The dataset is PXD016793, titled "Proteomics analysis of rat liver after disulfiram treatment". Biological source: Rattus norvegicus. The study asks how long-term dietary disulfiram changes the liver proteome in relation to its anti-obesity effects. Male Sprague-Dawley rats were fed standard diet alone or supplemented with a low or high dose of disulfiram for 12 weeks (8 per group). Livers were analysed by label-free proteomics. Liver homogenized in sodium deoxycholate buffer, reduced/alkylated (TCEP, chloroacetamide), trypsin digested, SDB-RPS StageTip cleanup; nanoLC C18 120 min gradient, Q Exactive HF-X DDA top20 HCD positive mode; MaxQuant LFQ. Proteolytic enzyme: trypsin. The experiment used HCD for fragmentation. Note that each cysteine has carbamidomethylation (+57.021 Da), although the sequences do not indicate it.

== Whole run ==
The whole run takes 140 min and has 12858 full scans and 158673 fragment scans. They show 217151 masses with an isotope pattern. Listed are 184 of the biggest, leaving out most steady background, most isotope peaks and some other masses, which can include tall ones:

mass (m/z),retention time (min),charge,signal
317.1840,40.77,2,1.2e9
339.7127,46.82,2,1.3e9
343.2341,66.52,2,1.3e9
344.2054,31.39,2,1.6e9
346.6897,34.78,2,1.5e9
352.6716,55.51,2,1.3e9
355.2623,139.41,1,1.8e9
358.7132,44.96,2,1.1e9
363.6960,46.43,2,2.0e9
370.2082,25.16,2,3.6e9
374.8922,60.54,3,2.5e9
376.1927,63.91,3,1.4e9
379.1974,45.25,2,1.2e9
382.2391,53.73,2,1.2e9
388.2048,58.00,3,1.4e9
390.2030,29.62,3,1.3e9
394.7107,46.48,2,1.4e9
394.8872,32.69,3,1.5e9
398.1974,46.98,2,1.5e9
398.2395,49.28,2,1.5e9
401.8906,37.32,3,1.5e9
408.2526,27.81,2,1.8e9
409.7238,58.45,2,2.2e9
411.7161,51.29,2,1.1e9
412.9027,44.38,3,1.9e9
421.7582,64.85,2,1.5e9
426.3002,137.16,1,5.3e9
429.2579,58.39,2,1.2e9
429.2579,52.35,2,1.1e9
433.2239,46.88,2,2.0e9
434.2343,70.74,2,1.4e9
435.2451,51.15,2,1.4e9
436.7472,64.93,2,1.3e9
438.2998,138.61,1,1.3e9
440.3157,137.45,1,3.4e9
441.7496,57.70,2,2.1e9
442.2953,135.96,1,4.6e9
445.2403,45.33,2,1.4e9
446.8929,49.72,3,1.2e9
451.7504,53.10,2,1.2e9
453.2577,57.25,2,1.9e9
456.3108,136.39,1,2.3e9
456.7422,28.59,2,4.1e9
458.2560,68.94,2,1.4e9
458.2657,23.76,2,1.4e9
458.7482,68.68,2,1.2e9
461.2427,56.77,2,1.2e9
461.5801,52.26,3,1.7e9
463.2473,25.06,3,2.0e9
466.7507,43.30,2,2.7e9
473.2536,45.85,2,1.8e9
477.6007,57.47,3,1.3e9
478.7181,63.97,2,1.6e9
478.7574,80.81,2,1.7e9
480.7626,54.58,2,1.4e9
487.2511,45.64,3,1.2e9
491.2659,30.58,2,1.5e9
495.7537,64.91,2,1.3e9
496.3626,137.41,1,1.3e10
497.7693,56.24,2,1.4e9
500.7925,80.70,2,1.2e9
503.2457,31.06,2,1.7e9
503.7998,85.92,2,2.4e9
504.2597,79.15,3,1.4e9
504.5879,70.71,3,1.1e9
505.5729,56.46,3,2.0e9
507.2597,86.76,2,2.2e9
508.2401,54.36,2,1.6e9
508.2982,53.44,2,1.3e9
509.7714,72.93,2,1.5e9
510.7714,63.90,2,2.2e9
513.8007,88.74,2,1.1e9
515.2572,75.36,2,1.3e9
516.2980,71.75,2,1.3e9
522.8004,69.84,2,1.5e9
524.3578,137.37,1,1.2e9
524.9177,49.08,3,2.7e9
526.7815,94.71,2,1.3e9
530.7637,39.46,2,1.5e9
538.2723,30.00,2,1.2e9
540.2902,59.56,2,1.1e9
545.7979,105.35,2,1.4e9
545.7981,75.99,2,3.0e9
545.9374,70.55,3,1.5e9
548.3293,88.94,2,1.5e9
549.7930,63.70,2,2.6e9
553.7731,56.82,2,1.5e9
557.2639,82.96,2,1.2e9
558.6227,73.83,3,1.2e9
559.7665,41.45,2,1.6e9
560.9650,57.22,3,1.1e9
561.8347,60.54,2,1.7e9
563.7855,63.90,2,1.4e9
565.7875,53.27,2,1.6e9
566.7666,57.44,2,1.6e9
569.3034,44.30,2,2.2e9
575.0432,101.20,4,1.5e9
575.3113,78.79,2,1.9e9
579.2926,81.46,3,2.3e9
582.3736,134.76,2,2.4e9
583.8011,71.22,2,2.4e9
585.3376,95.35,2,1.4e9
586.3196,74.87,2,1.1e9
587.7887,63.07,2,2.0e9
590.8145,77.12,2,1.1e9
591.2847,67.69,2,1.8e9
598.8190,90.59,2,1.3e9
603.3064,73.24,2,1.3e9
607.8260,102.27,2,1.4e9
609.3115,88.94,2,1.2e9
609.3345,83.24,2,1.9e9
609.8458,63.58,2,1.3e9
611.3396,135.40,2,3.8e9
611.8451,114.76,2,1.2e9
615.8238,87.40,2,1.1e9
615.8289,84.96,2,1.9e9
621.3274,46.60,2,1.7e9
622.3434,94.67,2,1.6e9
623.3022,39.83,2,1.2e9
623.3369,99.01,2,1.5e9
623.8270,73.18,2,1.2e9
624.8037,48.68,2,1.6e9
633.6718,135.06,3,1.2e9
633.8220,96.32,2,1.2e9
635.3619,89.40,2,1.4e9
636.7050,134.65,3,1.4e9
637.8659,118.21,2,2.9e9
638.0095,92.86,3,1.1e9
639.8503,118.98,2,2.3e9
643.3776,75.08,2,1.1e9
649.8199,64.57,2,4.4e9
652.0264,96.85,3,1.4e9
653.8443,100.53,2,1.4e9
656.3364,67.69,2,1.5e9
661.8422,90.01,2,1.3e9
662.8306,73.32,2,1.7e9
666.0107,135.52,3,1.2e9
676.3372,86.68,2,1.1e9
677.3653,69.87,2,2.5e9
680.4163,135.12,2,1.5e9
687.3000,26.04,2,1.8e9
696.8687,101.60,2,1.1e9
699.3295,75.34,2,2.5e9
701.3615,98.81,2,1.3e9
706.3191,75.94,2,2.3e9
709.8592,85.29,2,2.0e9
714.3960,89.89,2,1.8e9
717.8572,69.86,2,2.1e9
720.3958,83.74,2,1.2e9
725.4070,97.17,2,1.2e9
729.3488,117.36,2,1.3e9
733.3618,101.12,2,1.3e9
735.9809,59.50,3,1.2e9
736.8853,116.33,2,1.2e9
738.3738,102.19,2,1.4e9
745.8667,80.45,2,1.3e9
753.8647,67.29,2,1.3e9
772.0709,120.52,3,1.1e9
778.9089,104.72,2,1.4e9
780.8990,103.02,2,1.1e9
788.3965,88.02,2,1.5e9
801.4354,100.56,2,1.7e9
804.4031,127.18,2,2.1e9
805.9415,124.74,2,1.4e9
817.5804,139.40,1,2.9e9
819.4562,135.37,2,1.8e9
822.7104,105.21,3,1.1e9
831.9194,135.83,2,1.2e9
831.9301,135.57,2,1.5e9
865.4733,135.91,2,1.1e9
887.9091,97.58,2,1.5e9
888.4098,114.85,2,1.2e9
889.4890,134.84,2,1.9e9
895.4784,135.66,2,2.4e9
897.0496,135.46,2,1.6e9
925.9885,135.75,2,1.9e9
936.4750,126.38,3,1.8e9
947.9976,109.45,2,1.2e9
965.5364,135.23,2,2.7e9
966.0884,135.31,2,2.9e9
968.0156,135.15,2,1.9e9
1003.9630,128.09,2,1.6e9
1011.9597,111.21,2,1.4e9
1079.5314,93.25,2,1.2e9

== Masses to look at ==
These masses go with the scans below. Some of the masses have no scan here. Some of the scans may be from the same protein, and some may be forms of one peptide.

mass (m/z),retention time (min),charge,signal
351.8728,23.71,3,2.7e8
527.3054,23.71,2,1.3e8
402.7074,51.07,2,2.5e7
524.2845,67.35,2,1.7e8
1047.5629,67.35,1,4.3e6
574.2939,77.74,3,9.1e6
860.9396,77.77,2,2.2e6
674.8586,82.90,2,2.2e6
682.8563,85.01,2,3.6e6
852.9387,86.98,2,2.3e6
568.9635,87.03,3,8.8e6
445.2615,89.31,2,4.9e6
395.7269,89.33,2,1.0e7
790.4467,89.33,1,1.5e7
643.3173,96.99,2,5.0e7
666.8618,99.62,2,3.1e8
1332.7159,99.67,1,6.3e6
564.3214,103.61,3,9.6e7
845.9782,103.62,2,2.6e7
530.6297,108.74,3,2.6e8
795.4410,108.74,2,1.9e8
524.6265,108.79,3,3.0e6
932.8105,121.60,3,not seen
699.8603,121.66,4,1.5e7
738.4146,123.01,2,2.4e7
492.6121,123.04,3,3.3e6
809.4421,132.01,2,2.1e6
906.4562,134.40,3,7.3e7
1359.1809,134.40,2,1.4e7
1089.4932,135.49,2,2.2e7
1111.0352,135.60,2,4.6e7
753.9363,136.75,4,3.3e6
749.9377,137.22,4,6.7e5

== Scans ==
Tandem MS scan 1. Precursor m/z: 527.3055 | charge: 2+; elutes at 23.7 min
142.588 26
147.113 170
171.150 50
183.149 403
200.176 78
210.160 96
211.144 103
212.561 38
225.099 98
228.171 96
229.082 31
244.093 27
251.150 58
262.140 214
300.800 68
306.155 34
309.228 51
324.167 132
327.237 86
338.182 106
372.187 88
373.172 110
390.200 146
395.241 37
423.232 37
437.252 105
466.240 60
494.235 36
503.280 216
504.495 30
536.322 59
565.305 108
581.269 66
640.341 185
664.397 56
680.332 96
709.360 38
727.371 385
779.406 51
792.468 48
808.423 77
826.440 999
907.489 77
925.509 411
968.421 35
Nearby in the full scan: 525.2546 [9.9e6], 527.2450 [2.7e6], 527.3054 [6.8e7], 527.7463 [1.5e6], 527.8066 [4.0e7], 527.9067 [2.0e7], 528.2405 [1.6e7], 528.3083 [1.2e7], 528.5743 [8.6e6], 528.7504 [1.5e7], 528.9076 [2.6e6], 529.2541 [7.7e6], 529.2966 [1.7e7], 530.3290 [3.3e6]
Leading candidate: KVVSHLQDK (0.99)
Source protein: Retinol dehydrogenase 7 (Rdh7, P55006) (or a close relative)
Assigned peaks: 147.113 is y1, 200.176 is a2, 210.160 is b2-18, 211.144 is b2-17, 225.099 is int(SH), 228.171 is b2, 244.093 is int(QD), 251.150 is int(HL), 262.140 is y2, 306.155 is int(VSH-18), 309.228 is b3-18, 324.167 is int(VSH), 327.237 is b3, 338.182 is int(SHL), 372.187 is y3-18, 373.172 is y3-17, 390.200 is y3, 423.232 is int(VVSH), 437.252 is int(VSHL), 466.240 is int(SHLQ), 494.235 is int(HLQD), 503.280 is y4, 640.341 is y5, 709.360 is y6-18, 727.371 is y6, 792.468 is b7, 808.423 is y7-18, 826.440 is y7, 907.489 is b8, 925.509 is y8

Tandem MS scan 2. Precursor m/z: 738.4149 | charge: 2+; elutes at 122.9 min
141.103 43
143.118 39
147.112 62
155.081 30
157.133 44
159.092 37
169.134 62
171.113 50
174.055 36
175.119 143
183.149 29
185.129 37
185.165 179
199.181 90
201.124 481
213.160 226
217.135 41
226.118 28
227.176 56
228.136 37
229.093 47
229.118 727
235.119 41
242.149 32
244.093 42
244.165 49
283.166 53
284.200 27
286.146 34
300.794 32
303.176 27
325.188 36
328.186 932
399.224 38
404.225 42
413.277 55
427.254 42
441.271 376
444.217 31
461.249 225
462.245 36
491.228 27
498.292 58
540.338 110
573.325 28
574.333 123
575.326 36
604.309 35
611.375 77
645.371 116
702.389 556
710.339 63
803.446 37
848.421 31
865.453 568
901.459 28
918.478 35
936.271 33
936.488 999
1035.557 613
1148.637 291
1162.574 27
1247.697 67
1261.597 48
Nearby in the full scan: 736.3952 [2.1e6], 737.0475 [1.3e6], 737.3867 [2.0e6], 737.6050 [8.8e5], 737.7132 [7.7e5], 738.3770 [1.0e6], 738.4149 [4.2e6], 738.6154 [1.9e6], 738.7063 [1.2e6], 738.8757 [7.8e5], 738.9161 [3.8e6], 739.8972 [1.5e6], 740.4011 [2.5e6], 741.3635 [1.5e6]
Leading candidate: DIVLVAYGALGTQR (0.99)
Source protein: Truncated form of 17beta-hydroxysteroid dehydrogenase (TBER1-S, Q2MHD8)
Assigned peaks: 143.118 is int(VA-28), 157.133 is int(AL-28), 171.113 is int(VA), 175.119 is y1, 185.129 is int(AL), 185.165 is int(IV-28), 201.124 is a2, 213.160 is int(IV), 229.118 is b2, 242.149 is int(GAL), 303.176 is y2, 328.186 is b3, 404.225 is y3, 413.277 is a4, 441.271 is b4, 444.217 is y4-17, 461.249 is y4, 540.338 is b5, 574.333 is y5, 611.375 is b6, 645.371 is y6, 702.389 is y7, 848.421 is y8-17, 865.453 is y8, 918.478 is y9-18, 936.488 is y9, 1035.557 is y10, 1148.637 is y11

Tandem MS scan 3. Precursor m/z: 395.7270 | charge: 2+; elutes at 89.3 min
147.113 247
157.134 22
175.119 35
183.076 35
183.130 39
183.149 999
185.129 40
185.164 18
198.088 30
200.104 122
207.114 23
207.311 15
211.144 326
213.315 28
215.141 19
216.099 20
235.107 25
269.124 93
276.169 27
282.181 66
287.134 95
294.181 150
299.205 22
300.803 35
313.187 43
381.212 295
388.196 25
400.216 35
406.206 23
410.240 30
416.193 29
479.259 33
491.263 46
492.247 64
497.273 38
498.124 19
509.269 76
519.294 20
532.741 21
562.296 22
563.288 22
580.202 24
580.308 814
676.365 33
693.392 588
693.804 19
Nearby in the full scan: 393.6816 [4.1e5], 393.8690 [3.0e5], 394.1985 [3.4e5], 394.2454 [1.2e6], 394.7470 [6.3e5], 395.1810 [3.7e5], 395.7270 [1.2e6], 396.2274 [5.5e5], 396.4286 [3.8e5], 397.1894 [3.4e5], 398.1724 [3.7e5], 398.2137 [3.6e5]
Leading candidate: PLAQSFK (0.99)
Source protein: Truncated form of 17beta-hydroxysteroid dehydrogenase (TBER1-S, Q2MHD8)
Assigned peaks: 147.113 is y1, 157.134 is int(LA-28), 183.149 is a2, 185.129 is int(LA), 198.088 is int(QS-18), 200.104 is int(AQ), 207.114 is int(SF-28), 211.144 is b2, 216.099 is int(QS), 235.107 is int(SF), 269.124 is int(AQS-18), 276.169 is y2-18, 282.181 is b3, 287.134 is int(AQS), 294.181 is y2, 313.187 is int(LAQ), 381.212 is y3, 400.216 is int(LAQS), 410.240 is b4, 479.259 is b5-18, 491.263 is y4-18, 492.247 is y4-17, 497.273 is b5, 509.269 is y4, 562.296 is y5-18, 580.308 is y5, 676.365 is y6-17, 693.392 is y6

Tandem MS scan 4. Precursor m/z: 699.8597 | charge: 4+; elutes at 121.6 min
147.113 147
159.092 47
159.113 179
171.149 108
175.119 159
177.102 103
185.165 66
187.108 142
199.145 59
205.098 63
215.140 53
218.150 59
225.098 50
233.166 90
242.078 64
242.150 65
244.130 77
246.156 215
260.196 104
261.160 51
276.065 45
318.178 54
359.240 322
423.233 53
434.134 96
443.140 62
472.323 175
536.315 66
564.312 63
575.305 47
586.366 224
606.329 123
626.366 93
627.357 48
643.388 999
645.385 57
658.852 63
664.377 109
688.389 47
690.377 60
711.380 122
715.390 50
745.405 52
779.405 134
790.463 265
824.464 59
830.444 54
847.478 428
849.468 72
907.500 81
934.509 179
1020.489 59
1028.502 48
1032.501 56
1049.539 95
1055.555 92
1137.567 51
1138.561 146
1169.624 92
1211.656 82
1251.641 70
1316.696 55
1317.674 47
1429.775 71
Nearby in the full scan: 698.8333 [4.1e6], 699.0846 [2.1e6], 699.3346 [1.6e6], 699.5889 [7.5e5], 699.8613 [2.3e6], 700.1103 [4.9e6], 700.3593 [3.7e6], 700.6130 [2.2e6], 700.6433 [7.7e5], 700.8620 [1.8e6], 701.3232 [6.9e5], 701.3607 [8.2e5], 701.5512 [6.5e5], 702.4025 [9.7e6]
Leading candidate: VVSHLQDKYVFITGCDSGFGNLLAR (0.99)
Source protein: Retinol dehydrogenase 7 (Rdh7, P55006) (or a close relative)
Assigned peaks: 159.113 is int(VS-28), 171.149 is a2, 175.119 is y1, 177.102 is int(GF-28), 187.108 is int(VS), 199.145 is b2, 205.098 is int(GF), 215.140 is int(IT), 225.098 is int(SH), 233.166 is int(FI-28), 242.150 is int(LQ), 244.130 is int(DK), 246.156 is y2, 261.160 is int(FI), 276.065 is int(CD), 359.240 is y3, 423.233 is b4, 434.134 is int(TGCD), 472.323 is y4, 536.315 is b5, 586.366 is y5, 626.366 is y6-17, 643.388 is y6, 658.852 is b11(2+), 664.377 is b6, 715.390 is b12(2+), 779.405 is b7, 790.463 is y7, 830.444 is y8-17, 847.478 is y8, 907.500 is b8, 934.509 is y9, 1032.501 is y10-17, 1049.539 is y10, 1169.624 is b10, 1316.696 is b11, 1429.775 is b12

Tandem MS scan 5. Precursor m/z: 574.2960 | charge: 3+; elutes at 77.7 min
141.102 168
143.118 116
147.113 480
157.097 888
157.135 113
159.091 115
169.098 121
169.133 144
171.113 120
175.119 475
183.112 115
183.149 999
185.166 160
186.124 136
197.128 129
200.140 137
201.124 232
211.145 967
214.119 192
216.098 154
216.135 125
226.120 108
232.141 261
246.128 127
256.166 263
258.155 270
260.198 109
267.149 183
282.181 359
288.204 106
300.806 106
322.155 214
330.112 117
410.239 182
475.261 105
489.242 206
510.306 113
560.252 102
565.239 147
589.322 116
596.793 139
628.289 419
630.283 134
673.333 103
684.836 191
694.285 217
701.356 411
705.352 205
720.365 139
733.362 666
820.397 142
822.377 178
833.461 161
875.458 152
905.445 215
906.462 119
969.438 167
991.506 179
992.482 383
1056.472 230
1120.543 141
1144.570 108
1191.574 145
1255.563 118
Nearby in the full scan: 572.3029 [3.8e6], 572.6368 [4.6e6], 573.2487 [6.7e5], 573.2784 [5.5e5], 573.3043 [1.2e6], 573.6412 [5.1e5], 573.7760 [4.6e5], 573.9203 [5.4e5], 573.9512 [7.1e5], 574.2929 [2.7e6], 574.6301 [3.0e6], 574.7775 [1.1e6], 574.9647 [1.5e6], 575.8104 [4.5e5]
Leading candidate: GVVPLAQSFKENEM[Oxidation]R (0.99)
Source protein: Truncated form of 17beta-hydroxysteroid dehydrogenase (TBER1-S, Q2MHD8)
Assigned peaks: 157.097 is b2, 175.119 is y1, 256.166 is b3, 258.155 is y2-64, 282.181 is int(PLA), 322.155 is y2, 410.239 is int(PLAQ), 489.242 is y12(3+), 565.239 is y4, 628.289 is y10(2+), 630.283 is y5-64, 684.836 is y11(2+), 694.285 is y5, 701.356 is y12-64(2+), 733.362 is y12(2+), 822.377 is y6, 905.445 is y7-64, 969.438 is y7, 992.482 is y8-64, 1056.472 is y8, 1120.543 is y9-64, 1191.574 is y10-64, 1255.563 is y10

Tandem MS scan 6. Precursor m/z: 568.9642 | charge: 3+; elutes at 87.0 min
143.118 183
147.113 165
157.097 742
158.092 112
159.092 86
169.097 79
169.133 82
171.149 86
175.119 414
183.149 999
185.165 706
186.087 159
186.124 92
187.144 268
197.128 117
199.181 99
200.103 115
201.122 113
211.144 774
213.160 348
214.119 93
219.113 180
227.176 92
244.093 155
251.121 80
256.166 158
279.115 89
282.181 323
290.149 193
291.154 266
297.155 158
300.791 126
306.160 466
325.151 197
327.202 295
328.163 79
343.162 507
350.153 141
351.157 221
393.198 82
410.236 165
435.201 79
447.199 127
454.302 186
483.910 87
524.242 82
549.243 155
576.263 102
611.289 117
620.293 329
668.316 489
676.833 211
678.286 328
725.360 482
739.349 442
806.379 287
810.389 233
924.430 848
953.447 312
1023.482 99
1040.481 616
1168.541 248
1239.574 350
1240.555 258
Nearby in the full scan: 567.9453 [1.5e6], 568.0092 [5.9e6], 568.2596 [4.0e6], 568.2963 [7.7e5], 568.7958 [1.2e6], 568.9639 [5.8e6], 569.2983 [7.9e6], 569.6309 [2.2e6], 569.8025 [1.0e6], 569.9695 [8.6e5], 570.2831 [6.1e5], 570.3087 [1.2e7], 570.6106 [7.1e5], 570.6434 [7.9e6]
Against scan 5, this peptide measures about 16.00 Da lighter. Shared peaks include that scan's b2, b3 and y1. Moved by the same mass: scan 5's y2 to 306.160, y4 to 549.243, y5 to 678.286, y6 to 806.379, y7 to 953.447.
Leading candidate: GVVPLAQSFKENEMR (0.99)
Source protein: Truncated form of 17beta-hydroxysteroid dehydrogenase (TBER1-S, Q2MHD8)
Assigned peaks: 157.097 is b2, 158.092 is y1-17, 175.119 is y1, 256.166 is b3, 282.181 is int(PLA), 306.160 is y2, 410.236 is int(PLAQ), 435.201 is y3, 483.910 is y12(3+), 549.243 is y4, 576.263 is y9-17(2+), 611.289 is y10-18(2+), 620.293 is y10(2+), 668.316 is y11-17(2+), 676.833 is y11(2+), 678.286 is y5, 725.360 is y12(2+), 806.379 is y6, 953.447 is y7, 1040.481 is y8, 1168.541 is y9, 1239.574 is y10

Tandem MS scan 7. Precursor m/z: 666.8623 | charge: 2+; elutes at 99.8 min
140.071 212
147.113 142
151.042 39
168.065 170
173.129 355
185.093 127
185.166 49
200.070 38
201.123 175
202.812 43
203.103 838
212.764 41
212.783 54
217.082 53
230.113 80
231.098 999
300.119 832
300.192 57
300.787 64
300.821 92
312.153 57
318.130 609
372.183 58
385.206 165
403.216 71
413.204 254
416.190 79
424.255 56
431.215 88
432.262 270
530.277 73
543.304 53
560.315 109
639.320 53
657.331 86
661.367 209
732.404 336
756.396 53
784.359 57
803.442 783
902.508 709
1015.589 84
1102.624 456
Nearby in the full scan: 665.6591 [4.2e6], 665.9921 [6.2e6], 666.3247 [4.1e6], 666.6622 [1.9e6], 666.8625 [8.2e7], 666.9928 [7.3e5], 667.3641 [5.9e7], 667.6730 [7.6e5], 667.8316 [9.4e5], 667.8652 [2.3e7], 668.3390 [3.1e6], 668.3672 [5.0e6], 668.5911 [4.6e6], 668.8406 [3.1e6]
Leading candidate: TESIVAATQWVK (0.99)
Source protein: Retinol dehydrogenase 7 (Rdh7, P55006) (or a close relative)
Assigned peaks: 147.113 is y1, 173.129 is int(SI-28), 201.123 is int(SI), 203.103 is a2, 217.082 is int(ES), 230.113 is int(TQ), 231.098 is b2, 300.119 is b3-18, 300.192 is int(SIV), 318.130 is b3, 403.216 is a4, 413.204 is b4-18, 416.190 is int(TQW), 431.215 is b4, 432.262 is y3, 530.277 is b5, 543.304 is y10-17(2+), 560.315 is y4, 661.367 is y5, 732.404 is y6, 803.442 is y7, 902.508 is y8, 1015.589 is y9, 1102.624 is y10

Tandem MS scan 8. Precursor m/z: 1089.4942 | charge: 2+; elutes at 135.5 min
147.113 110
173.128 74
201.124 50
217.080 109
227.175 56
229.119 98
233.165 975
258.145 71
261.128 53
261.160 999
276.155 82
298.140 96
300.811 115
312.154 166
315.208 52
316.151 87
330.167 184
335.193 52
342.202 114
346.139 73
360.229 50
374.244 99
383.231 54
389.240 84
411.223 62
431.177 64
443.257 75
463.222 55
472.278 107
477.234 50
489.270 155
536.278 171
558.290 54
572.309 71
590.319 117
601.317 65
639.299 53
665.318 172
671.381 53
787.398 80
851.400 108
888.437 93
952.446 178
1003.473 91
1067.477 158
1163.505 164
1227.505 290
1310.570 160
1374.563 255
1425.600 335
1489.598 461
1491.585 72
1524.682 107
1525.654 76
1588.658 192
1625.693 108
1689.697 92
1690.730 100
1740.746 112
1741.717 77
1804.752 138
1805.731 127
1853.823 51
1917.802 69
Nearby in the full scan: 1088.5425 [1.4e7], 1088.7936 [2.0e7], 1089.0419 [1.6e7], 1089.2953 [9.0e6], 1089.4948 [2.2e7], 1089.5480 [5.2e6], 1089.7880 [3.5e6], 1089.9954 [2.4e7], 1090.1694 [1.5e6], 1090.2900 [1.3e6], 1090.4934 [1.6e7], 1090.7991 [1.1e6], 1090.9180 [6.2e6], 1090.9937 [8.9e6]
Leading candidate: FLLDTVDFCDTWEM[Oxidation]LEK (0.99)
Source protein: Truncated form of 17beta-hydroxysteroid dehydrogenase (TBER1-S, Q2MHD8)
Assigned peaks: 147.113 is y1, 173.128 is int(TV-28), 201.124 is int(TV), 217.080 is int(DT), 227.175 is int(LL), 229.119 is int(LD), 233.165 is a2, 258.145 is y2-18, 261.128 is int(M[Oxidation]L), 261.160 is b2, 276.155 is y2, 298.140 is int(DTV-18), 312.154 is int(LDT-18), 316.151 is int(DTV), 330.167 is int(LDT), 342.202 is int(LLD), 374.244 is b3, 389.240 is y3, 431.177 is int(DTVD), 463.222 is int(TVDF), 472.278 is y4-64, 489.270 is b4, 536.278 is y4, 572.309 is b5-18, 590.319 is b5, 601.317 is y5-64, 665.318 is y5, 671.381 is b6-18, 787.398 is y6-64, 851.400 is y6, 952.446 is y7, 1003.473 is y8-64, 1067.477 is y8, 1163.505 is y9-64, 1227.505 is y9, 1310.570 is y10-64, 1374.563 is y10, 1425.600 is y11-64, 1489.598 is y11, 1588.658 is y12, 1689.697 is y13, 1740.746 is y14-64, 1804.752 is y14, 1853.823 is y15-64, 1917.802 is y15

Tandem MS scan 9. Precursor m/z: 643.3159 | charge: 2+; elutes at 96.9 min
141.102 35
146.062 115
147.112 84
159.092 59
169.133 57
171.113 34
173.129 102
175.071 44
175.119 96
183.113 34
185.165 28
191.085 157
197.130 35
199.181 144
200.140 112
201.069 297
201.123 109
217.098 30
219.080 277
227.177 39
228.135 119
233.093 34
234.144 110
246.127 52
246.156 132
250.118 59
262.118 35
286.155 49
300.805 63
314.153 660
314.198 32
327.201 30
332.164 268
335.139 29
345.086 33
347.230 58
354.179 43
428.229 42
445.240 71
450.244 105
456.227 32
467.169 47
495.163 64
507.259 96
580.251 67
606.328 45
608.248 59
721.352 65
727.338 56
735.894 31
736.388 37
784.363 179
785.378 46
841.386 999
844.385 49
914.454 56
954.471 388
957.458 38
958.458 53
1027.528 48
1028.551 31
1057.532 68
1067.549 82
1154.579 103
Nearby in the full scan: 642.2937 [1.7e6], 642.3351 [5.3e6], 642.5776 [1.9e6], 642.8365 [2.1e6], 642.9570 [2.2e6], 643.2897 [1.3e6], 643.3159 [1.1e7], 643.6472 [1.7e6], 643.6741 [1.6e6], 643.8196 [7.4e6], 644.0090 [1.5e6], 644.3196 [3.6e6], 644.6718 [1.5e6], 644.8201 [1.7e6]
Leading candidate: MSLLGGGYCISK (0.99)
Source protein: Retinol dehydrogenase 7 (Rdh7, P55006)
Assigned peaks: 147.112 is y1, 171.113 is int(LG), 173.129 is int(SL-28), 183.113 is int(SL-18), 191.085 is a2, 199.181 is int(LL-28), 201.069 is b2-18, 201.123 is int(SL), 219.080 is b2, 227.177 is int(LL), 228.135 is int(LGG), 234.144 is y2, 314.153 is b3-18, 332.164 is b3, 347.230 is y3, 507.259 is y4, 727.338 is y6, 784.363 is y7, 841.386 is y8, 954.471 is y9, 1067.549 is y10, 1154.579 is y11

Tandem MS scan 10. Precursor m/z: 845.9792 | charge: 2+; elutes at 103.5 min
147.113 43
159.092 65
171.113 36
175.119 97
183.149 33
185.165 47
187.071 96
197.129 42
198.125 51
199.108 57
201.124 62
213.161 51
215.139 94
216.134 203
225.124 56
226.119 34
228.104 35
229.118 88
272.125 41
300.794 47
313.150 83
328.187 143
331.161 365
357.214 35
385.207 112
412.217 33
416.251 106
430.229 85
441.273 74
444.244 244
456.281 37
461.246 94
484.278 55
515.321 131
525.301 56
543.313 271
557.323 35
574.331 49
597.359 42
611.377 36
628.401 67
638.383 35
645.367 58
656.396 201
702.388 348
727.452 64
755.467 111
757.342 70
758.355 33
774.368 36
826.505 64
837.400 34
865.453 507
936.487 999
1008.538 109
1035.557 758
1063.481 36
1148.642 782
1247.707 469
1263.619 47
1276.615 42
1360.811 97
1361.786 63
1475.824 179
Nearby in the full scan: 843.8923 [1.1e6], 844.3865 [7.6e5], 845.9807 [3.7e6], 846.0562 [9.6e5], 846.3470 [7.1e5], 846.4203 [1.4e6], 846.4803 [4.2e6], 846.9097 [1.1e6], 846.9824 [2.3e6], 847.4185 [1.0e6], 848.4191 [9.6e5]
Relative to scan 2, the neutral mass is about 215.13 Da heavier. Recurring here: scan 2's y4, y5, y6, y7, y8, y9, y10 and y11. Shifted by that mass: scan 2's b2 to 444.244 (b4 here), b3 to 543.313 (b5 here), b4 to 656.396 (b6 here), b5 to 755.467 (b7 here), b6 to 826.505 (b8 here).
Leading candidate: SKDIVLVAYGALGTQR (0.99)
Source protein: Truncated form of 17beta-hydroxysteroid dehydrogenase (TBER1-S, Q2MHD8)
Assigned peaks: 171.113 is int(VA), 175.119 is y1, 185.165 is int(IV-28), 198.125 is b2-18, 199.108 is b2-17, 201.124 is int(DI-28), 213.161 is int(IV), 216.134 is b2, 229.118 is int(DI), 313.150 is b3-18, 328.187 is int(DIV), 331.161 is b3, 357.214 is int(KDI), 416.251 is a4, 441.273 is int(DIVL), 444.244 is b4, 456.281 is int(KDIV), 461.246 is y4, 515.321 is a5, 525.301 is b5-18, 543.313 is b5, 574.331 is y5, 628.401 is a6, 638.383 is b6-18, 645.367 is y6, 656.396 is b6, 702.388 is y7, 755.467 is b7, 826.505 is b8, 865.453 is y8, 936.487 is y9, 1035.557 is y10, 1148.642 is y11, 1247.707 is y12, 1475.824 is y14

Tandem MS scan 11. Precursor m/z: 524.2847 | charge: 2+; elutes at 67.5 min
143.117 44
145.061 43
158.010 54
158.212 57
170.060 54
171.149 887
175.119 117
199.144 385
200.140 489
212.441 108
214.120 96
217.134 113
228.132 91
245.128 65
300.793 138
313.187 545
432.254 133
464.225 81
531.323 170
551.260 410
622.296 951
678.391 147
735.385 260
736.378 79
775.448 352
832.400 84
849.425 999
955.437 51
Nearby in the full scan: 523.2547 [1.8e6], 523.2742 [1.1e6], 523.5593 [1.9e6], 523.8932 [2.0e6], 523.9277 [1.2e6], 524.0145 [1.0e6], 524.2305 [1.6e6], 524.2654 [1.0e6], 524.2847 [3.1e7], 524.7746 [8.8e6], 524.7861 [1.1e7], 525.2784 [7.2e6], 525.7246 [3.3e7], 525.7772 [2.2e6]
Leading candidate: VVNIASTMGR (0.99)
Source protein: Retinol dehydrogenase 7 (Rdh7, P55006)
Assigned peaks: 171.149 is a2, 175.119 is y1, 199.144 is b2, 200.140 is int(NI-28), 214.120 is int(VN), 228.132 is int(NI), 313.187 is b3, 464.225 is y4, 551.260 is y5, 622.296 is y6, 735.385 is y7, 832.400 is y8-17, 849.425 is y8

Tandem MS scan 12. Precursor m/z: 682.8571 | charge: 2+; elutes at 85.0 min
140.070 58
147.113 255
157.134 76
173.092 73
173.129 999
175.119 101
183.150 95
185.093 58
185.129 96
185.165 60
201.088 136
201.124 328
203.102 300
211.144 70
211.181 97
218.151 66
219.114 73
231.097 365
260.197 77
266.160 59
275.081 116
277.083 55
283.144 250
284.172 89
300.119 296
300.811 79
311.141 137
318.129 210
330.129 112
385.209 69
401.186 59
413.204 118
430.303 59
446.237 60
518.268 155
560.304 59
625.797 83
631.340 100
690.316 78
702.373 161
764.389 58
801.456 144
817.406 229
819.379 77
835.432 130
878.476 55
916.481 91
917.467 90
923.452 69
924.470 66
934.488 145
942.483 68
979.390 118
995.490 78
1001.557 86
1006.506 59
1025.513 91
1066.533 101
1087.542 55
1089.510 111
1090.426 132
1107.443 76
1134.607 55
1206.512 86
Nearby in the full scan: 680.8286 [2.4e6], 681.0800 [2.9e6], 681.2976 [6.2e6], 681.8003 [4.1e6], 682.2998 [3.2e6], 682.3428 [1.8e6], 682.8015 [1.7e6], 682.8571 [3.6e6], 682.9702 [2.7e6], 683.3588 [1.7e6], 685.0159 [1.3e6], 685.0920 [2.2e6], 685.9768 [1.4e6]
Relative to scan 7, the neutral mass is about 31.99 Da heavier. The peaks in common include scan 7's b2, b3 and y1. Moved by the same mass: that scan's y6 to 764.389, y7 to 835.432, y8 to 934.488, y10 to 1134.607.
Leading candidate: TESIVAATQW[Dioxidation]VK (0.80)
Source protein: Retinol dehydrogenase 7 (Rdh7, P55006) (or a close relative), if the peptide is right
Assigned peaks: 147.113 is y1, 203.102 is a2, 231.097 is b2, 300.119 is b3-18, 318.129 is b3, 413.204 is b4-18, 446.237 is y3-18, 764.389 is y6, 817.406 is y7-18, 835.432 is y7, 916.481 is y8-18, 917.467 is y8-17, 934.488 is y8, 1134.607 is y10

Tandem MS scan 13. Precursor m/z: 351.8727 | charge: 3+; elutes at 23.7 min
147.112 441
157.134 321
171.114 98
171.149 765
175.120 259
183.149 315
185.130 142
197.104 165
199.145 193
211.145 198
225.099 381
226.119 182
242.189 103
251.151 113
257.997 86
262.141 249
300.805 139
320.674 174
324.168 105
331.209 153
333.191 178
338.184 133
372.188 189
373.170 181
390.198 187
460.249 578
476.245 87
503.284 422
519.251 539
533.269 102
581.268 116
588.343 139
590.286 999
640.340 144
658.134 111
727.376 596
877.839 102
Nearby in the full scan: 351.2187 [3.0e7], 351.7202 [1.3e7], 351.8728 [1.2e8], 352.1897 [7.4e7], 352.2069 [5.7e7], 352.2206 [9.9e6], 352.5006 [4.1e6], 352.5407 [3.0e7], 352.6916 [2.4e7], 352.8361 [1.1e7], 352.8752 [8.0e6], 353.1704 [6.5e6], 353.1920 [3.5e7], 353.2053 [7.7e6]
Same neutral mass as scan 1, in a different charge state and at about the same time. Recurring here: that scan's y1, y2, y3, y4, y5 and y6.
Leading candidate: KVVSHLQDK (0.99)
Source protein: Retinol dehydrogenase 7 (Rdh7, P55006) (or a close relative)
Assigned peaks: 147.112 is y1, 211.145 is b2-17, 262.141 is y2, 320.674 is y5(2+), 324.168 is int(VSH), 338.184 is int(SHL), 372.188 is y3-18, 373.170 is y3-17, 390.198 is y3, 503.284 is y4, 640.340 is y5, 727.376 is y6

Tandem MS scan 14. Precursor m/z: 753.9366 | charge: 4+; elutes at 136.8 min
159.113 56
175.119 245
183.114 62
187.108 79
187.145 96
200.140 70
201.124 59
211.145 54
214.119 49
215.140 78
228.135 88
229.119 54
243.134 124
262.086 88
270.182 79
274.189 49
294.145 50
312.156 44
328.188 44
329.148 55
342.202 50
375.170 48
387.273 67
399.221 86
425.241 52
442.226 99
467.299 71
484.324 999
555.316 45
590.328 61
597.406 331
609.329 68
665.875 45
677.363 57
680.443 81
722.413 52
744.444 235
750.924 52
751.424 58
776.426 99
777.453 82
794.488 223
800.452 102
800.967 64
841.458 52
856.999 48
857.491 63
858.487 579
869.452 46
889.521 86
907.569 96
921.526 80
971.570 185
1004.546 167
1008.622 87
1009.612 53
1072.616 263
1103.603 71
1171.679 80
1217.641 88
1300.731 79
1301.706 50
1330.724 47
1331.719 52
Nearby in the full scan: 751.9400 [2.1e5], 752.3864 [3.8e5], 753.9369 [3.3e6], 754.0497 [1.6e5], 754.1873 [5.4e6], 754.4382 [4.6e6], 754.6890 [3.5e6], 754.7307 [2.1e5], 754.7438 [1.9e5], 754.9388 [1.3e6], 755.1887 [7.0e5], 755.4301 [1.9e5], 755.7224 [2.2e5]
Leading candidate: KKDFASVLDVNLLGVIEVTLNM[Oxidation]LPLVR (0.99)
Source protein: Retinol dehydrogenase 7 (Rdh7, P55006)
Assigned peaks: 159.113 is int(SV-28), 175.119 is y1, 183.114 is int(VT-18), 187.108 is int(SV), 187.145 is int(TL-28), 200.140 is int(NL-28), 201.124 is int(VT), 211.145 is int(LP), 214.119 is int(VN), 215.140 is int(TL), 228.135 is int(NL), 229.119 is int(LD), 243.134 is int(IE), 262.086 is int(NM[Oxidation]), 270.182 is int(LGV), 274.189 is y2, 328.188 is int(VLD), 329.148 is int(DVN), 342.202 is int(VIE), 375.170 is int(LNM[Oxidation]), 387.273 is y3, 399.221 is int(GVIE), 442.226 is int(LDVN), 467.299 is y4-17, 484.324 is y4, 590.328 is b5, 597.406 is y5, 609.329 is b11(2+), 665.875 is b12(2+), 677.363 is b6, 680.443 is y6-64, 722.413 is b13(2+), 744.444 is y6, 750.924 is b14(2+), 751.424 is b14(2+) M+1, 776.426 is b7, 794.488 is y7-64, 800.452 is b15(2+), 841.458 is y7-17, 856.999 is b16(2+), 858.487 is y7, 889.521 is b8, 907.569 is y8-64, 921.526 is b17(2+), 971.570 is y8, 1004.546 is b9, 1008.622 is y9-64, 1072.616 is y9, 1103.603 is b10, 1171.679 is y10, 1217.641 is b11, 1300.731 is y11, 1330.724 is b12, 1331.719 is b12 M+1

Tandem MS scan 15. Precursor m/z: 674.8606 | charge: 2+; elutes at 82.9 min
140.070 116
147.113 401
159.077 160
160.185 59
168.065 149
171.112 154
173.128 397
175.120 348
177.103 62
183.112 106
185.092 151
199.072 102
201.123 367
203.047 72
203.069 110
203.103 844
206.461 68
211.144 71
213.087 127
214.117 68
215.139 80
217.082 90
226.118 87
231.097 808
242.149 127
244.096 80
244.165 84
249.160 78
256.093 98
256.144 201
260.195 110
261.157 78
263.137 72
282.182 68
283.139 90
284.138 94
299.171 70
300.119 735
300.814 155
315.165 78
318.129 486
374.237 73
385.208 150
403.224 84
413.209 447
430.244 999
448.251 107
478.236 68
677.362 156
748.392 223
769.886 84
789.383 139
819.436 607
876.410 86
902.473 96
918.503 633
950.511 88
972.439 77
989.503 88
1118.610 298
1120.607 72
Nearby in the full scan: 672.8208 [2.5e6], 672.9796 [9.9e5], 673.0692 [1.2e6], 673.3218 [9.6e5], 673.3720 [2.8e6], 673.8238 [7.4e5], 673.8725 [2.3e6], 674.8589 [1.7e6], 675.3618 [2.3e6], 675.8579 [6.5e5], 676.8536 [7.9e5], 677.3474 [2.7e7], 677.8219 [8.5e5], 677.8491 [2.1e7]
Against scan 7, the neutral mass is about 16.00 Da heavier. Shared peaks include scan 7's b2, b3 and y1. Shifted by that mass: that scan's y3 to 448.251, y5 to 677.362, y6 to 748.392, y7 to 819.436, y8 to 918.503.
Leading candidate: TESIVAATQW[Oxidation]VK (0.70)
Source protein: Retinol dehydrogenase 7 (Rdh7, P55006) (or a close relative), if the peptide is right
Assigned peaks: 147.113 is y1, 171.112 is int(VA), 173.128 is int(SI-28), 183.112 is int(SI-18), 199.072 is int(ES-18), 201.123 is int(SI), 203.103 is a2, 213.087 is b2-18, 217.082 is int(ES), 231.097 is b2, 242.149 is int(VAA), 300.119 is b3-18, 318.129 is b3, 430.244 is y3-18, 448.251 is y3, 677.362 is y5, 748.392 is y6, 819.436 is y7, 918.503 is y8, 1118.610 is y10

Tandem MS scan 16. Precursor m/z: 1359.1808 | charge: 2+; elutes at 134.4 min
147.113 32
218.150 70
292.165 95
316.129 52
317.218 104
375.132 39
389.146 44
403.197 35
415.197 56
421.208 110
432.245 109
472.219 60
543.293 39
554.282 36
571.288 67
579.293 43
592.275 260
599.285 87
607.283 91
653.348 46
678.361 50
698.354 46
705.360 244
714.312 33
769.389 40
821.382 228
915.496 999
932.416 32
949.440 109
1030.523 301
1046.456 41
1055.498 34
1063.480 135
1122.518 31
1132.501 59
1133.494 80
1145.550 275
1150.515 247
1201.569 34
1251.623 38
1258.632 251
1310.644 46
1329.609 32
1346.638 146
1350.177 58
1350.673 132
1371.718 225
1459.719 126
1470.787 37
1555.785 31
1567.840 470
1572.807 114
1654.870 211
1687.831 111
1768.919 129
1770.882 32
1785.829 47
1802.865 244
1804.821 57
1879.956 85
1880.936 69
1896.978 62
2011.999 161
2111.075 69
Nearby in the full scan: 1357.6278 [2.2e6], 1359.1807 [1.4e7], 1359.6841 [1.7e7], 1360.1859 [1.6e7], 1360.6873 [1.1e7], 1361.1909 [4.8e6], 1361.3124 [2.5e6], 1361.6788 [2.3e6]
Leading candidate: YKEWVDQNSPVLLDDPILCDVAK (0.99)
Source protein: Truncated form of 17beta-hydroxysteroid dehydrogenase (TBER1-S, Q2MHD8)
Assigned peaks: 147.113 is y1, 218.150 is y2, 292.165 is b2, 316.129 is int(EW), 317.218 is y3, 375.132 is int(CDV), 389.146 is int(LCD), 403.197 is b3-18, 415.197 is int(EWV), 421.208 is b3, 432.245 is y4, 543.293 is int(KEWV), 579.293 is a4, 592.275 is y5, 599.285 is int(PILCD), 607.283 is b4, 653.348 is int(PVLLDD), 698.354 is int(PILCDV), 705.360 is y6, 821.382 is b6, 915.496 is y8, 932.416 is b7-17, 949.440 is b7, 1030.523 is y9, 1046.456 is b8-17, 1063.480 is b8, 1122.518 is a9, 1132.501 is b9-18, 1133.494 is b9-17, 1145.550 is y10, 1150.515 is b9, 1258.632 is y11, 1329.609 is b11-17, 1346.638 is b11, 1350.177 is precursor-18(2+), 1350.673 is precursor-17(2+), 1371.718 is y12, 1459.719 is b12, 1470.787 is y13, 1555.785 is b13-17, 1567.840 is y14, 1572.807 is b13, 1654.870 is y15, 1687.831 is b14, 1768.919 is y16, 1785.829 is b15-17, 1802.865 is b15, 1879.956 is y17-17, 1896.978 is y17, 2011.999 is y18, 2111.075 is y19

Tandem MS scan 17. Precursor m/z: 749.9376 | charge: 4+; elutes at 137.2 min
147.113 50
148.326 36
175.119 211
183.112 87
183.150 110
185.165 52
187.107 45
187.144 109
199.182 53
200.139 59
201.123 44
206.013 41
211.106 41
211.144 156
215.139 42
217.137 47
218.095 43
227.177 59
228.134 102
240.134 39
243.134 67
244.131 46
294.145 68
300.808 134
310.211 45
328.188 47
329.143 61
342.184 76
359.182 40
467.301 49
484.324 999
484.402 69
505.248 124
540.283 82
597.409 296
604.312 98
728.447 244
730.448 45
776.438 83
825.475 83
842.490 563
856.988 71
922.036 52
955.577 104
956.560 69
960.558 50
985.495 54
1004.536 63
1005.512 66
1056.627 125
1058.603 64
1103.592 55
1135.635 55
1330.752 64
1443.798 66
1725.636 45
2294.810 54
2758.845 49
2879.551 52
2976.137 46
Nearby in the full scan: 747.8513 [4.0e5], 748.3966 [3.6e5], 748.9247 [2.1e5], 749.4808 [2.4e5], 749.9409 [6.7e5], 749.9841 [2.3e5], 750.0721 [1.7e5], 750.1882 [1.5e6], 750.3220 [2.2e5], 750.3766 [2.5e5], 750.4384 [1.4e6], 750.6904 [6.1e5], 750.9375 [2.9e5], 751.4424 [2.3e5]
Compared with scan 14, this peptide measures about 16.00 Da lighter. The peaks in common include that scan's b7, b9, b10, b12, b16(2+), y1, y4 and y5. Moved by the same mass: that scan's y6 to 728.447, y7 to 842.490, y8 to 955.577, y9 to 1056.627.
Leading candidate: KKDFASVLDVNLLGVIEVTLNMLPLVR (0.99)
Source protein: Retinol dehydrogenase 7 (Rdh7, P55006)
Assigned peaks: 175.119 is y1, 183.112 is int(VT-18), 183.150 is int(LP-28), 187.107 is int(SV), 187.144 is int(TL-28), 199.182 is int(LL-28), 200.139 is int(NL-28), 201.123 is int(VT), 211.144 is int(LP), 215.139 is int(TL), 227.177 is int(LL), 228.134 is int(NL), 243.134 is int(IE), 244.131 is int(KD), 310.211 is int(PLV), 328.188 is int(VLD), 329.143 is int(DVN), 342.184 is int(MLP), 467.301 is y4-17, 484.324 is y4, 597.409 is y5, 728.447 is y6, 776.438 is b7, 825.475 is y7-17, 842.490 is y7, 856.988 is b16(2+), 955.577 is y8, 1004.536 is b9, 1056.627 is y9, 1103.592 is b10, 1330.752 is b12, 1443.798 is b13

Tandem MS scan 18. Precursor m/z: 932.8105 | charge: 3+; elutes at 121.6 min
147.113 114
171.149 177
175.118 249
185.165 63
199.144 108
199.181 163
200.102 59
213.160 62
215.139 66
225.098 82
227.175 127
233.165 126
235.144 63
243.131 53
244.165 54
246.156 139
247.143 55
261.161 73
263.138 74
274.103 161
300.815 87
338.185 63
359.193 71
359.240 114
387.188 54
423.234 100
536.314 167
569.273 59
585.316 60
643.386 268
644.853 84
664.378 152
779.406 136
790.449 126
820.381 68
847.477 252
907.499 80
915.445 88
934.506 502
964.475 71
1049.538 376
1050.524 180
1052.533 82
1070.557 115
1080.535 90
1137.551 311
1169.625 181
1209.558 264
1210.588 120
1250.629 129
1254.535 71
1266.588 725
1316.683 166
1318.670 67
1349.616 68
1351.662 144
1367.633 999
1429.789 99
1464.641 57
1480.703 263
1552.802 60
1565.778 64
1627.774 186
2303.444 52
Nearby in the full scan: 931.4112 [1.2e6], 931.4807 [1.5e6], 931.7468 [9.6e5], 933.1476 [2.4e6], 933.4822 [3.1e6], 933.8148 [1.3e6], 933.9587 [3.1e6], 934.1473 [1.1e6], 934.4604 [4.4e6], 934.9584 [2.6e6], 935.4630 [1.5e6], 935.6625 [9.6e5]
Same neutral mass as scan 4, at another charge and at about the same time. Shared peaks include scan 4's y1, y2, y3, y6, y7, y8, y9 and y10.
Leading candidate: VVSHLQDKYVFITGCDSGFGNLLAR (0.99)
Source protein: Retinol dehydrogenase 7 (Rdh7, P55006) (or a close relative)
Assigned peaks: 171.149 is a2, 175.118 is y1, 199.144 is b2, 199.181 is int(LL-28), 215.139 is int(IT), 225.098 is int(SH), 227.175 is int(LL), 233.165 is int(FI-28), 235.144 is int(YV-28), 246.156 is y2, 247.143 is int(VF), 261.161 is int(FI), 263.138 is int(YV), 359.240 is y3, 423.234 is b4, 536.314 is b5, 585.316 is b10(2+), 643.386 is y6, 664.378 is b6, 779.406 is b7, 790.449 is y7, 847.477 is y8, 907.499 is b8, 934.506 is y9, 1049.538 is y10, 1052.533 is b9-18, 1070.557 is b9, 1169.625 is b10, 1209.558 is y11, 1210.588 is b22-18(2+), 1266.588 is y12, 1316.683 is b11, 1349.616 is y13-18, 1367.633 is y13, 1429.789 is b12, 1480.703 is y14, 1627.774 is y15

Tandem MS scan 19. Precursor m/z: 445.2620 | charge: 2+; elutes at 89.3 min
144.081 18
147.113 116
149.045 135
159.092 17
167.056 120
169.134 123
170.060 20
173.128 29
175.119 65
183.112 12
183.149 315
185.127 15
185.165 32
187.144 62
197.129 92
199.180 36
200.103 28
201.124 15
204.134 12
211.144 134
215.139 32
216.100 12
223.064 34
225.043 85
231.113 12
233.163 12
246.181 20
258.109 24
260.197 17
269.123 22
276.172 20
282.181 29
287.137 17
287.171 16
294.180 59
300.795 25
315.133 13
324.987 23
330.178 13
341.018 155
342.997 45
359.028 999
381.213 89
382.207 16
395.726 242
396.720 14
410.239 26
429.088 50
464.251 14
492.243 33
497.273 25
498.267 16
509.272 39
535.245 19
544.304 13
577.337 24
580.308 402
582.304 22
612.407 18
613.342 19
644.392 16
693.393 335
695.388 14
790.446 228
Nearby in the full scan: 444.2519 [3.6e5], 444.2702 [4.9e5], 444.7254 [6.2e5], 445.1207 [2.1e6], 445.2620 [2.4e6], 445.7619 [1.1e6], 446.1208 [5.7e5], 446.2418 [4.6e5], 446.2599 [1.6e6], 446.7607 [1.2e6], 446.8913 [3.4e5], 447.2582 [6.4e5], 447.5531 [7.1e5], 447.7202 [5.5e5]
Against scan 3, this peptide measures about 99.07 Da heavier. The two peak together, so the shorter may have broken off the longer in the ion source. Recurring here: that scan's y1, y2, y3, y4, y5 and y6.
Leading candidate: VPLAQSFK (0.99)
Source protein: Truncated form of 17beta-hydroxysteroid dehydrogenase (TBER1-S, Q2MHD8)
Assigned peaks: 147.113 is y1, 169.134 is a2, 197.129 is b2, 269.123 is int(AQS-18), 276.172 is y2-18, 282.181 is int(PLA), 287.137 is int(AQS), 294.180 is y2, 381.213 is y3, 395.726 is y7(2+), 410.239 is int(PLAQ), 492.243 is y4-17, 497.273 is int(PLAQS), 509.272 is y4, 580.308 is y5, 693.393 is y6, 790.446 is y7

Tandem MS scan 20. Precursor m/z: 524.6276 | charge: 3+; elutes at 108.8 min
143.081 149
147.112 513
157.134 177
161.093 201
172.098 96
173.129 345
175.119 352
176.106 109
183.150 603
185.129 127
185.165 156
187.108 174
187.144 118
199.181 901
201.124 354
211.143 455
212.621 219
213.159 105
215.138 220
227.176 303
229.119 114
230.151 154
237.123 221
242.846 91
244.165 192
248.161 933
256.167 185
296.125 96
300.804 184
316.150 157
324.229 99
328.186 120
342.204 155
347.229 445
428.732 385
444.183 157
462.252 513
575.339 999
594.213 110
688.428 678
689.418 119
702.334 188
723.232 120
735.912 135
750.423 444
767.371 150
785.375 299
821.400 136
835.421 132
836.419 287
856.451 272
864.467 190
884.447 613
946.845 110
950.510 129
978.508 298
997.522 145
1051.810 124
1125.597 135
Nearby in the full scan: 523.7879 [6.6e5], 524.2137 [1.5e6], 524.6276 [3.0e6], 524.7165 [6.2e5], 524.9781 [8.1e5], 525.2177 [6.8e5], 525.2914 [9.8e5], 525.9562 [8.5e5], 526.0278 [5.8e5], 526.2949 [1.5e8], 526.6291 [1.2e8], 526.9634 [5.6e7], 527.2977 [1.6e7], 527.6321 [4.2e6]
Leading candidate: TSDRLET[Dehydrated]VILDVTK (0.75); or TSD[Dehydrated]RLETVILDVTK (0.10)
Positional isomers that this scan does not fully resolve.
Source protein: Retinol dehydrogenase 7 (Rdh7, P55006) (or a close relative)
Assigned peaks, taking the likeliest candidate: 147.112 is y1, 161.093 is a2, 230.151 is y2-18, 248.161 is y2, 316.150 is int(DVT), 328.186 is int(LDV), 342.204 is int(ILD), 347.229 is y3, 462.252 is y4, 575.339 is y5, 688.428 is y6, 702.334 is b6, 735.912 is y13(2+), 767.371 is b7-18, 785.375 is b7, 856.451 is a8, 884.447 is b8, 997.522 is b9

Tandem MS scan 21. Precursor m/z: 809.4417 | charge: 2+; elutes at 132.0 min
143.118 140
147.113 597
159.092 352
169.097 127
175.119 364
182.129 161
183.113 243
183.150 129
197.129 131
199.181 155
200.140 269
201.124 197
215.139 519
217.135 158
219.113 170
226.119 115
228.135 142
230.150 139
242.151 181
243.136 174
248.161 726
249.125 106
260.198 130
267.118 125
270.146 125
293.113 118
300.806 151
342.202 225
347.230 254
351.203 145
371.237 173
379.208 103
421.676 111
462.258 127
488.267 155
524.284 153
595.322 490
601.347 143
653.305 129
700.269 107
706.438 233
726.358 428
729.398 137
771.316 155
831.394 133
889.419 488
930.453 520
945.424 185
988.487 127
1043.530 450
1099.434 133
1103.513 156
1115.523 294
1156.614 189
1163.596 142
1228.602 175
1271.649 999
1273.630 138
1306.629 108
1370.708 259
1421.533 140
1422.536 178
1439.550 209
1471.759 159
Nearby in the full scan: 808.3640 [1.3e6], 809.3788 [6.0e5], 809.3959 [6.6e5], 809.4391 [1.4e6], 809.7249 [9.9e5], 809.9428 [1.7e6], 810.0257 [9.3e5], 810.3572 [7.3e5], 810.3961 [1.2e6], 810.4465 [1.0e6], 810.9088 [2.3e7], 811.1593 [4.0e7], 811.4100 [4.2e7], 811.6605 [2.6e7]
Leading candidate: TS[Formyl]DRLETVILDVTK (0.35); or TSDRLET[Formyl]VILDVTK (0.20); or T[Formyl]SDRLETVILDVTK (0.20); or [Formyl]-TSDRLETVILDVTK (0.15)
Positional isomers that this scan does not fully resolve.
Source protein: Retinol dehydrogenase 7 (Rdh7, P55006) (or a close relative)
Assigned peaks, taking the likeliest candidate: 147.113 is y1, 230.150 is y2-18, 248.161 is y2, 342.202 is int(ILD), 347.230 is y3, 462.258 is y4, 831.394 is b7, 930.453 is b8, 1043.530 is b9, 1156.614 is b10, 1271.649 is b11, 1370.708 is b12, 1471.759 is b13

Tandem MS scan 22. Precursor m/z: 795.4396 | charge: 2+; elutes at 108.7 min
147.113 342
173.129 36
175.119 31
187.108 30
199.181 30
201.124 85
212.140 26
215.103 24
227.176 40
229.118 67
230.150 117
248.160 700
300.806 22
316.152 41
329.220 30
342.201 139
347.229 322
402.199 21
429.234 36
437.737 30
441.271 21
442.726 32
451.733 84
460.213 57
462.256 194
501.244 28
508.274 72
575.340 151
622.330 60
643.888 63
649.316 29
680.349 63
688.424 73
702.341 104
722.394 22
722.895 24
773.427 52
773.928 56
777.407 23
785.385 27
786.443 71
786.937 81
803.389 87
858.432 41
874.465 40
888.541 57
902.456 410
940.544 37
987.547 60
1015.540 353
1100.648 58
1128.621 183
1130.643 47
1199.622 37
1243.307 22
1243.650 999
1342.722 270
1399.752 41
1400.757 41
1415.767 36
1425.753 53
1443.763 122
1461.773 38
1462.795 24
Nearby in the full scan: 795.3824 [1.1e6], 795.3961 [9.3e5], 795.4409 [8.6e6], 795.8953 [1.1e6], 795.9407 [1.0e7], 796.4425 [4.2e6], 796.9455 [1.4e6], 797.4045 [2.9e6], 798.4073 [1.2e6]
Leading candidate: TSDRLETVILDVTK (0.99)
Source protein: Retinol dehydrogenase 7 (Rdh7, P55006) (or a close relative)
Assigned peaks: 147.113 is y1, 173.129 is int(TV-28), 187.108 is int(DV-28), 199.181 is int(IL-28), 201.124 is int(TV), 215.103 is int(DV), 227.176 is int(IL), 229.118 is int(LD), 230.150 is y2-18, 248.160 is y2, 316.152 is int(DVT), 329.220 is y3-18, 342.201 is int(ILD), 347.229 is y3, 402.199 is b7(2+), 429.234 is int(LDVT), 441.271 is int(VILD), 442.726 is b8-18(2+), 451.733 is b8(2+), 460.213 is b4, 462.256 is y4, 508.274 is b9(2+), 575.340 is y5, 622.330 is b11(2+), 643.888 is y11(2+), 688.424 is y6, 702.341 is b6, 722.394 is b13(2+), 722.895 is b13(2+) M+1, 785.385 is b7-18, 803.389 is b7, 874.465 is a8, 888.541 is y8, 902.456 is b8, 987.547 is a9, 1015.540 is b9, 1128.621 is b10, 1243.650 is b11, 1342.722 is b12, 1415.767 is a13, 1425.753 is b13-18, 1443.763 is b13

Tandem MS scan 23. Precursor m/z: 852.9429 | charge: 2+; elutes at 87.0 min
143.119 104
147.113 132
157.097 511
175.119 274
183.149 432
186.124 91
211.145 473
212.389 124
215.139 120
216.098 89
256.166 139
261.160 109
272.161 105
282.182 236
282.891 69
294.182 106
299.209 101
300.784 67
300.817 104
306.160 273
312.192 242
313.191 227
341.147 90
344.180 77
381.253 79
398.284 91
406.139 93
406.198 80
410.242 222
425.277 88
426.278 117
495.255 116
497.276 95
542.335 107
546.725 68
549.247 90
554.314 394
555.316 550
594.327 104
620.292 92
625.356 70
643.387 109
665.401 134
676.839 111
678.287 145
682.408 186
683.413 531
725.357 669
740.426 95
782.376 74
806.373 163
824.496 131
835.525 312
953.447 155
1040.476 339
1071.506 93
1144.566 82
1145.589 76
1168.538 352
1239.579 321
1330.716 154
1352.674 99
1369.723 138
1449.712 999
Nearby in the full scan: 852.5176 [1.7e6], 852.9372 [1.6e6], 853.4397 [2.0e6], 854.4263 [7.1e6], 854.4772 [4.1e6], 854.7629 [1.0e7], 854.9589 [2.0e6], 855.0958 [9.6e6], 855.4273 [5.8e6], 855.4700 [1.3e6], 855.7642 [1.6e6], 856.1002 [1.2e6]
The same neutral mass as scan 6, at another charge and at about the same time. Shared peaks include that scan's y6, y7, y8, y9, y10, y10(2+), y11(2+) and y12(2+).
Leading candidate: GVVPLAQSFKENEMR (0.99)
Source protein: Truncated form of 17beta-hydroxysteroid dehydrogenase (TBER1-S, Q2MHD8)
Assigned peaks: 157.097 is b2, 175.119 is y1, 256.166 is b3, 282.182 is int(PLA), 306.160 is y2, 410.242 is int(PLAQ), 549.247 is y4, 620.292 is y10(2+), 665.401 is b7, 676.839 is y11(2+), 678.287 is y5, 725.357 is y12(2+), 806.373 is y6, 953.447 is y7, 1040.476 is y8, 1168.538 is y9, 1239.579 is y10, 1352.674 is y11, 1449.712 is y12

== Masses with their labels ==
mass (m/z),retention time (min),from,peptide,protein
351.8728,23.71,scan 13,KVVSHLQDK,Rdh7 (or a close relative)
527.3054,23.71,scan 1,KVVSHLQDK,Rdh7 (or a close relative)
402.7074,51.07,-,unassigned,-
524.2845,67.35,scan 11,VVNIASTMGR,Rdh7
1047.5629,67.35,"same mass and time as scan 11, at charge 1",VVNIASTMGR,Rdh7
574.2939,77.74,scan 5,GVVPLAQSFKENEM[Oxidation]R,TBER1-S
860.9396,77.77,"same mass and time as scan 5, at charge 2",GVVPLAQSFKENEM[Oxidation]R,TBER1-S
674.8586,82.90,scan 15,TESIVAATQW[Oxidation]VK (uncertain),"Rdh7 (or a close relative), if the peptide is right"
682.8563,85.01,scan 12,TESIVAATQW[Dioxidation]VK (uncertain),"Rdh7 (or a close relative), if the peptide is right"
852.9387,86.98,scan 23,GVVPLAQSFKENEMR,TBER1-S
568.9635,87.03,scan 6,GVVPLAQSFKENEMR,TBER1-S
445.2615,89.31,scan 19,VPLAQSFK,TBER1-S
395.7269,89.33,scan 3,PLAQSFK,TBER1-S
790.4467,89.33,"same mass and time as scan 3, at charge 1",PLAQSFK,TBER1-S
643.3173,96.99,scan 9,MSLLGGGYCISK,Rdh7
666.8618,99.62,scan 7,TESIVAATQWVK,Rdh7 (or a close relative)
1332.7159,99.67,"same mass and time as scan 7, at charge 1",TESIVAATQWVK,Rdh7 (or a close relative)
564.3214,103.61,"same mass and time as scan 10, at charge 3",SKDIVLVAYGALGTQR,TBER1-S
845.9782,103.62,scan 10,SKDIVLVAYGALGTQR,TBER1-S
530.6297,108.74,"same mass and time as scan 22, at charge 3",TSDRLETVILDVTK,Rdh7 (or a close relative)
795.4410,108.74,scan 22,TSDRLETVILDVTK,Rdh7 (or a close relative)
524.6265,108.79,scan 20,TSDRLET[Dehydrated]VILDVTK (site uncertain),Rdh7 (or a close relative)
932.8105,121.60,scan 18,VVSHLQDKYVFITGCDSGFGNLLAR,Rdh7 (or a close relative)
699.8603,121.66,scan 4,VVSHLQDKYVFITGCDSGFGNLLAR,Rdh7 (or a close relative)
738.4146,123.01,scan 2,DIVLVAYGALGTQR,TBER1-S
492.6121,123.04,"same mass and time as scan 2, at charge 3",DIVLVAYGALGTQR,TBER1-S
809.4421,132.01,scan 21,TS[Formyl]DRLETVILDVTK (site uncertain),Rdh7 (or a close relative)
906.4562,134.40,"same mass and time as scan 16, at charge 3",YKEWVDQNSPVLLDDPILCDVAK,TBER1-S
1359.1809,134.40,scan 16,YKEWVDQNSPVLLDDPILCDVAK,TBER1-S
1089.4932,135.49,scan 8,FLLDTVDFCDTWEM[Oxidation]LEK,TBER1-S
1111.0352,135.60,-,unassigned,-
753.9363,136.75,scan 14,KKDFASVLDVNLLGVIEVTLNM[Oxidation]LPLVR,Rdh7
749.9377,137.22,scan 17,KKDFASVLDVNLLGVIEVTLNMLPLVR,Rdh7

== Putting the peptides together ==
- Scans 1, 4, 7, 9, 11, 13, 14, 17, 18, 20, 21 and 22: 7 peptides of Retinol dehydrogenase 7 (Rdh7, P55006). These scans cover residues 22-47, 73-98, 127-153 and 159-180 of its 317 residues. 4 of the peptides could also come from a close relative. Scans 12 and 15 may belong here too.
- Scans 2, 3, 5, 6, 8, 10, 16, 19 and 23: 7 peptides of Truncated form of 17beta-hydroxysteroid dehydrogenase (TBER1-S, Q2MHD8). These scans cover residues 137-153, 208-246 and 264-278 of its 303 residues.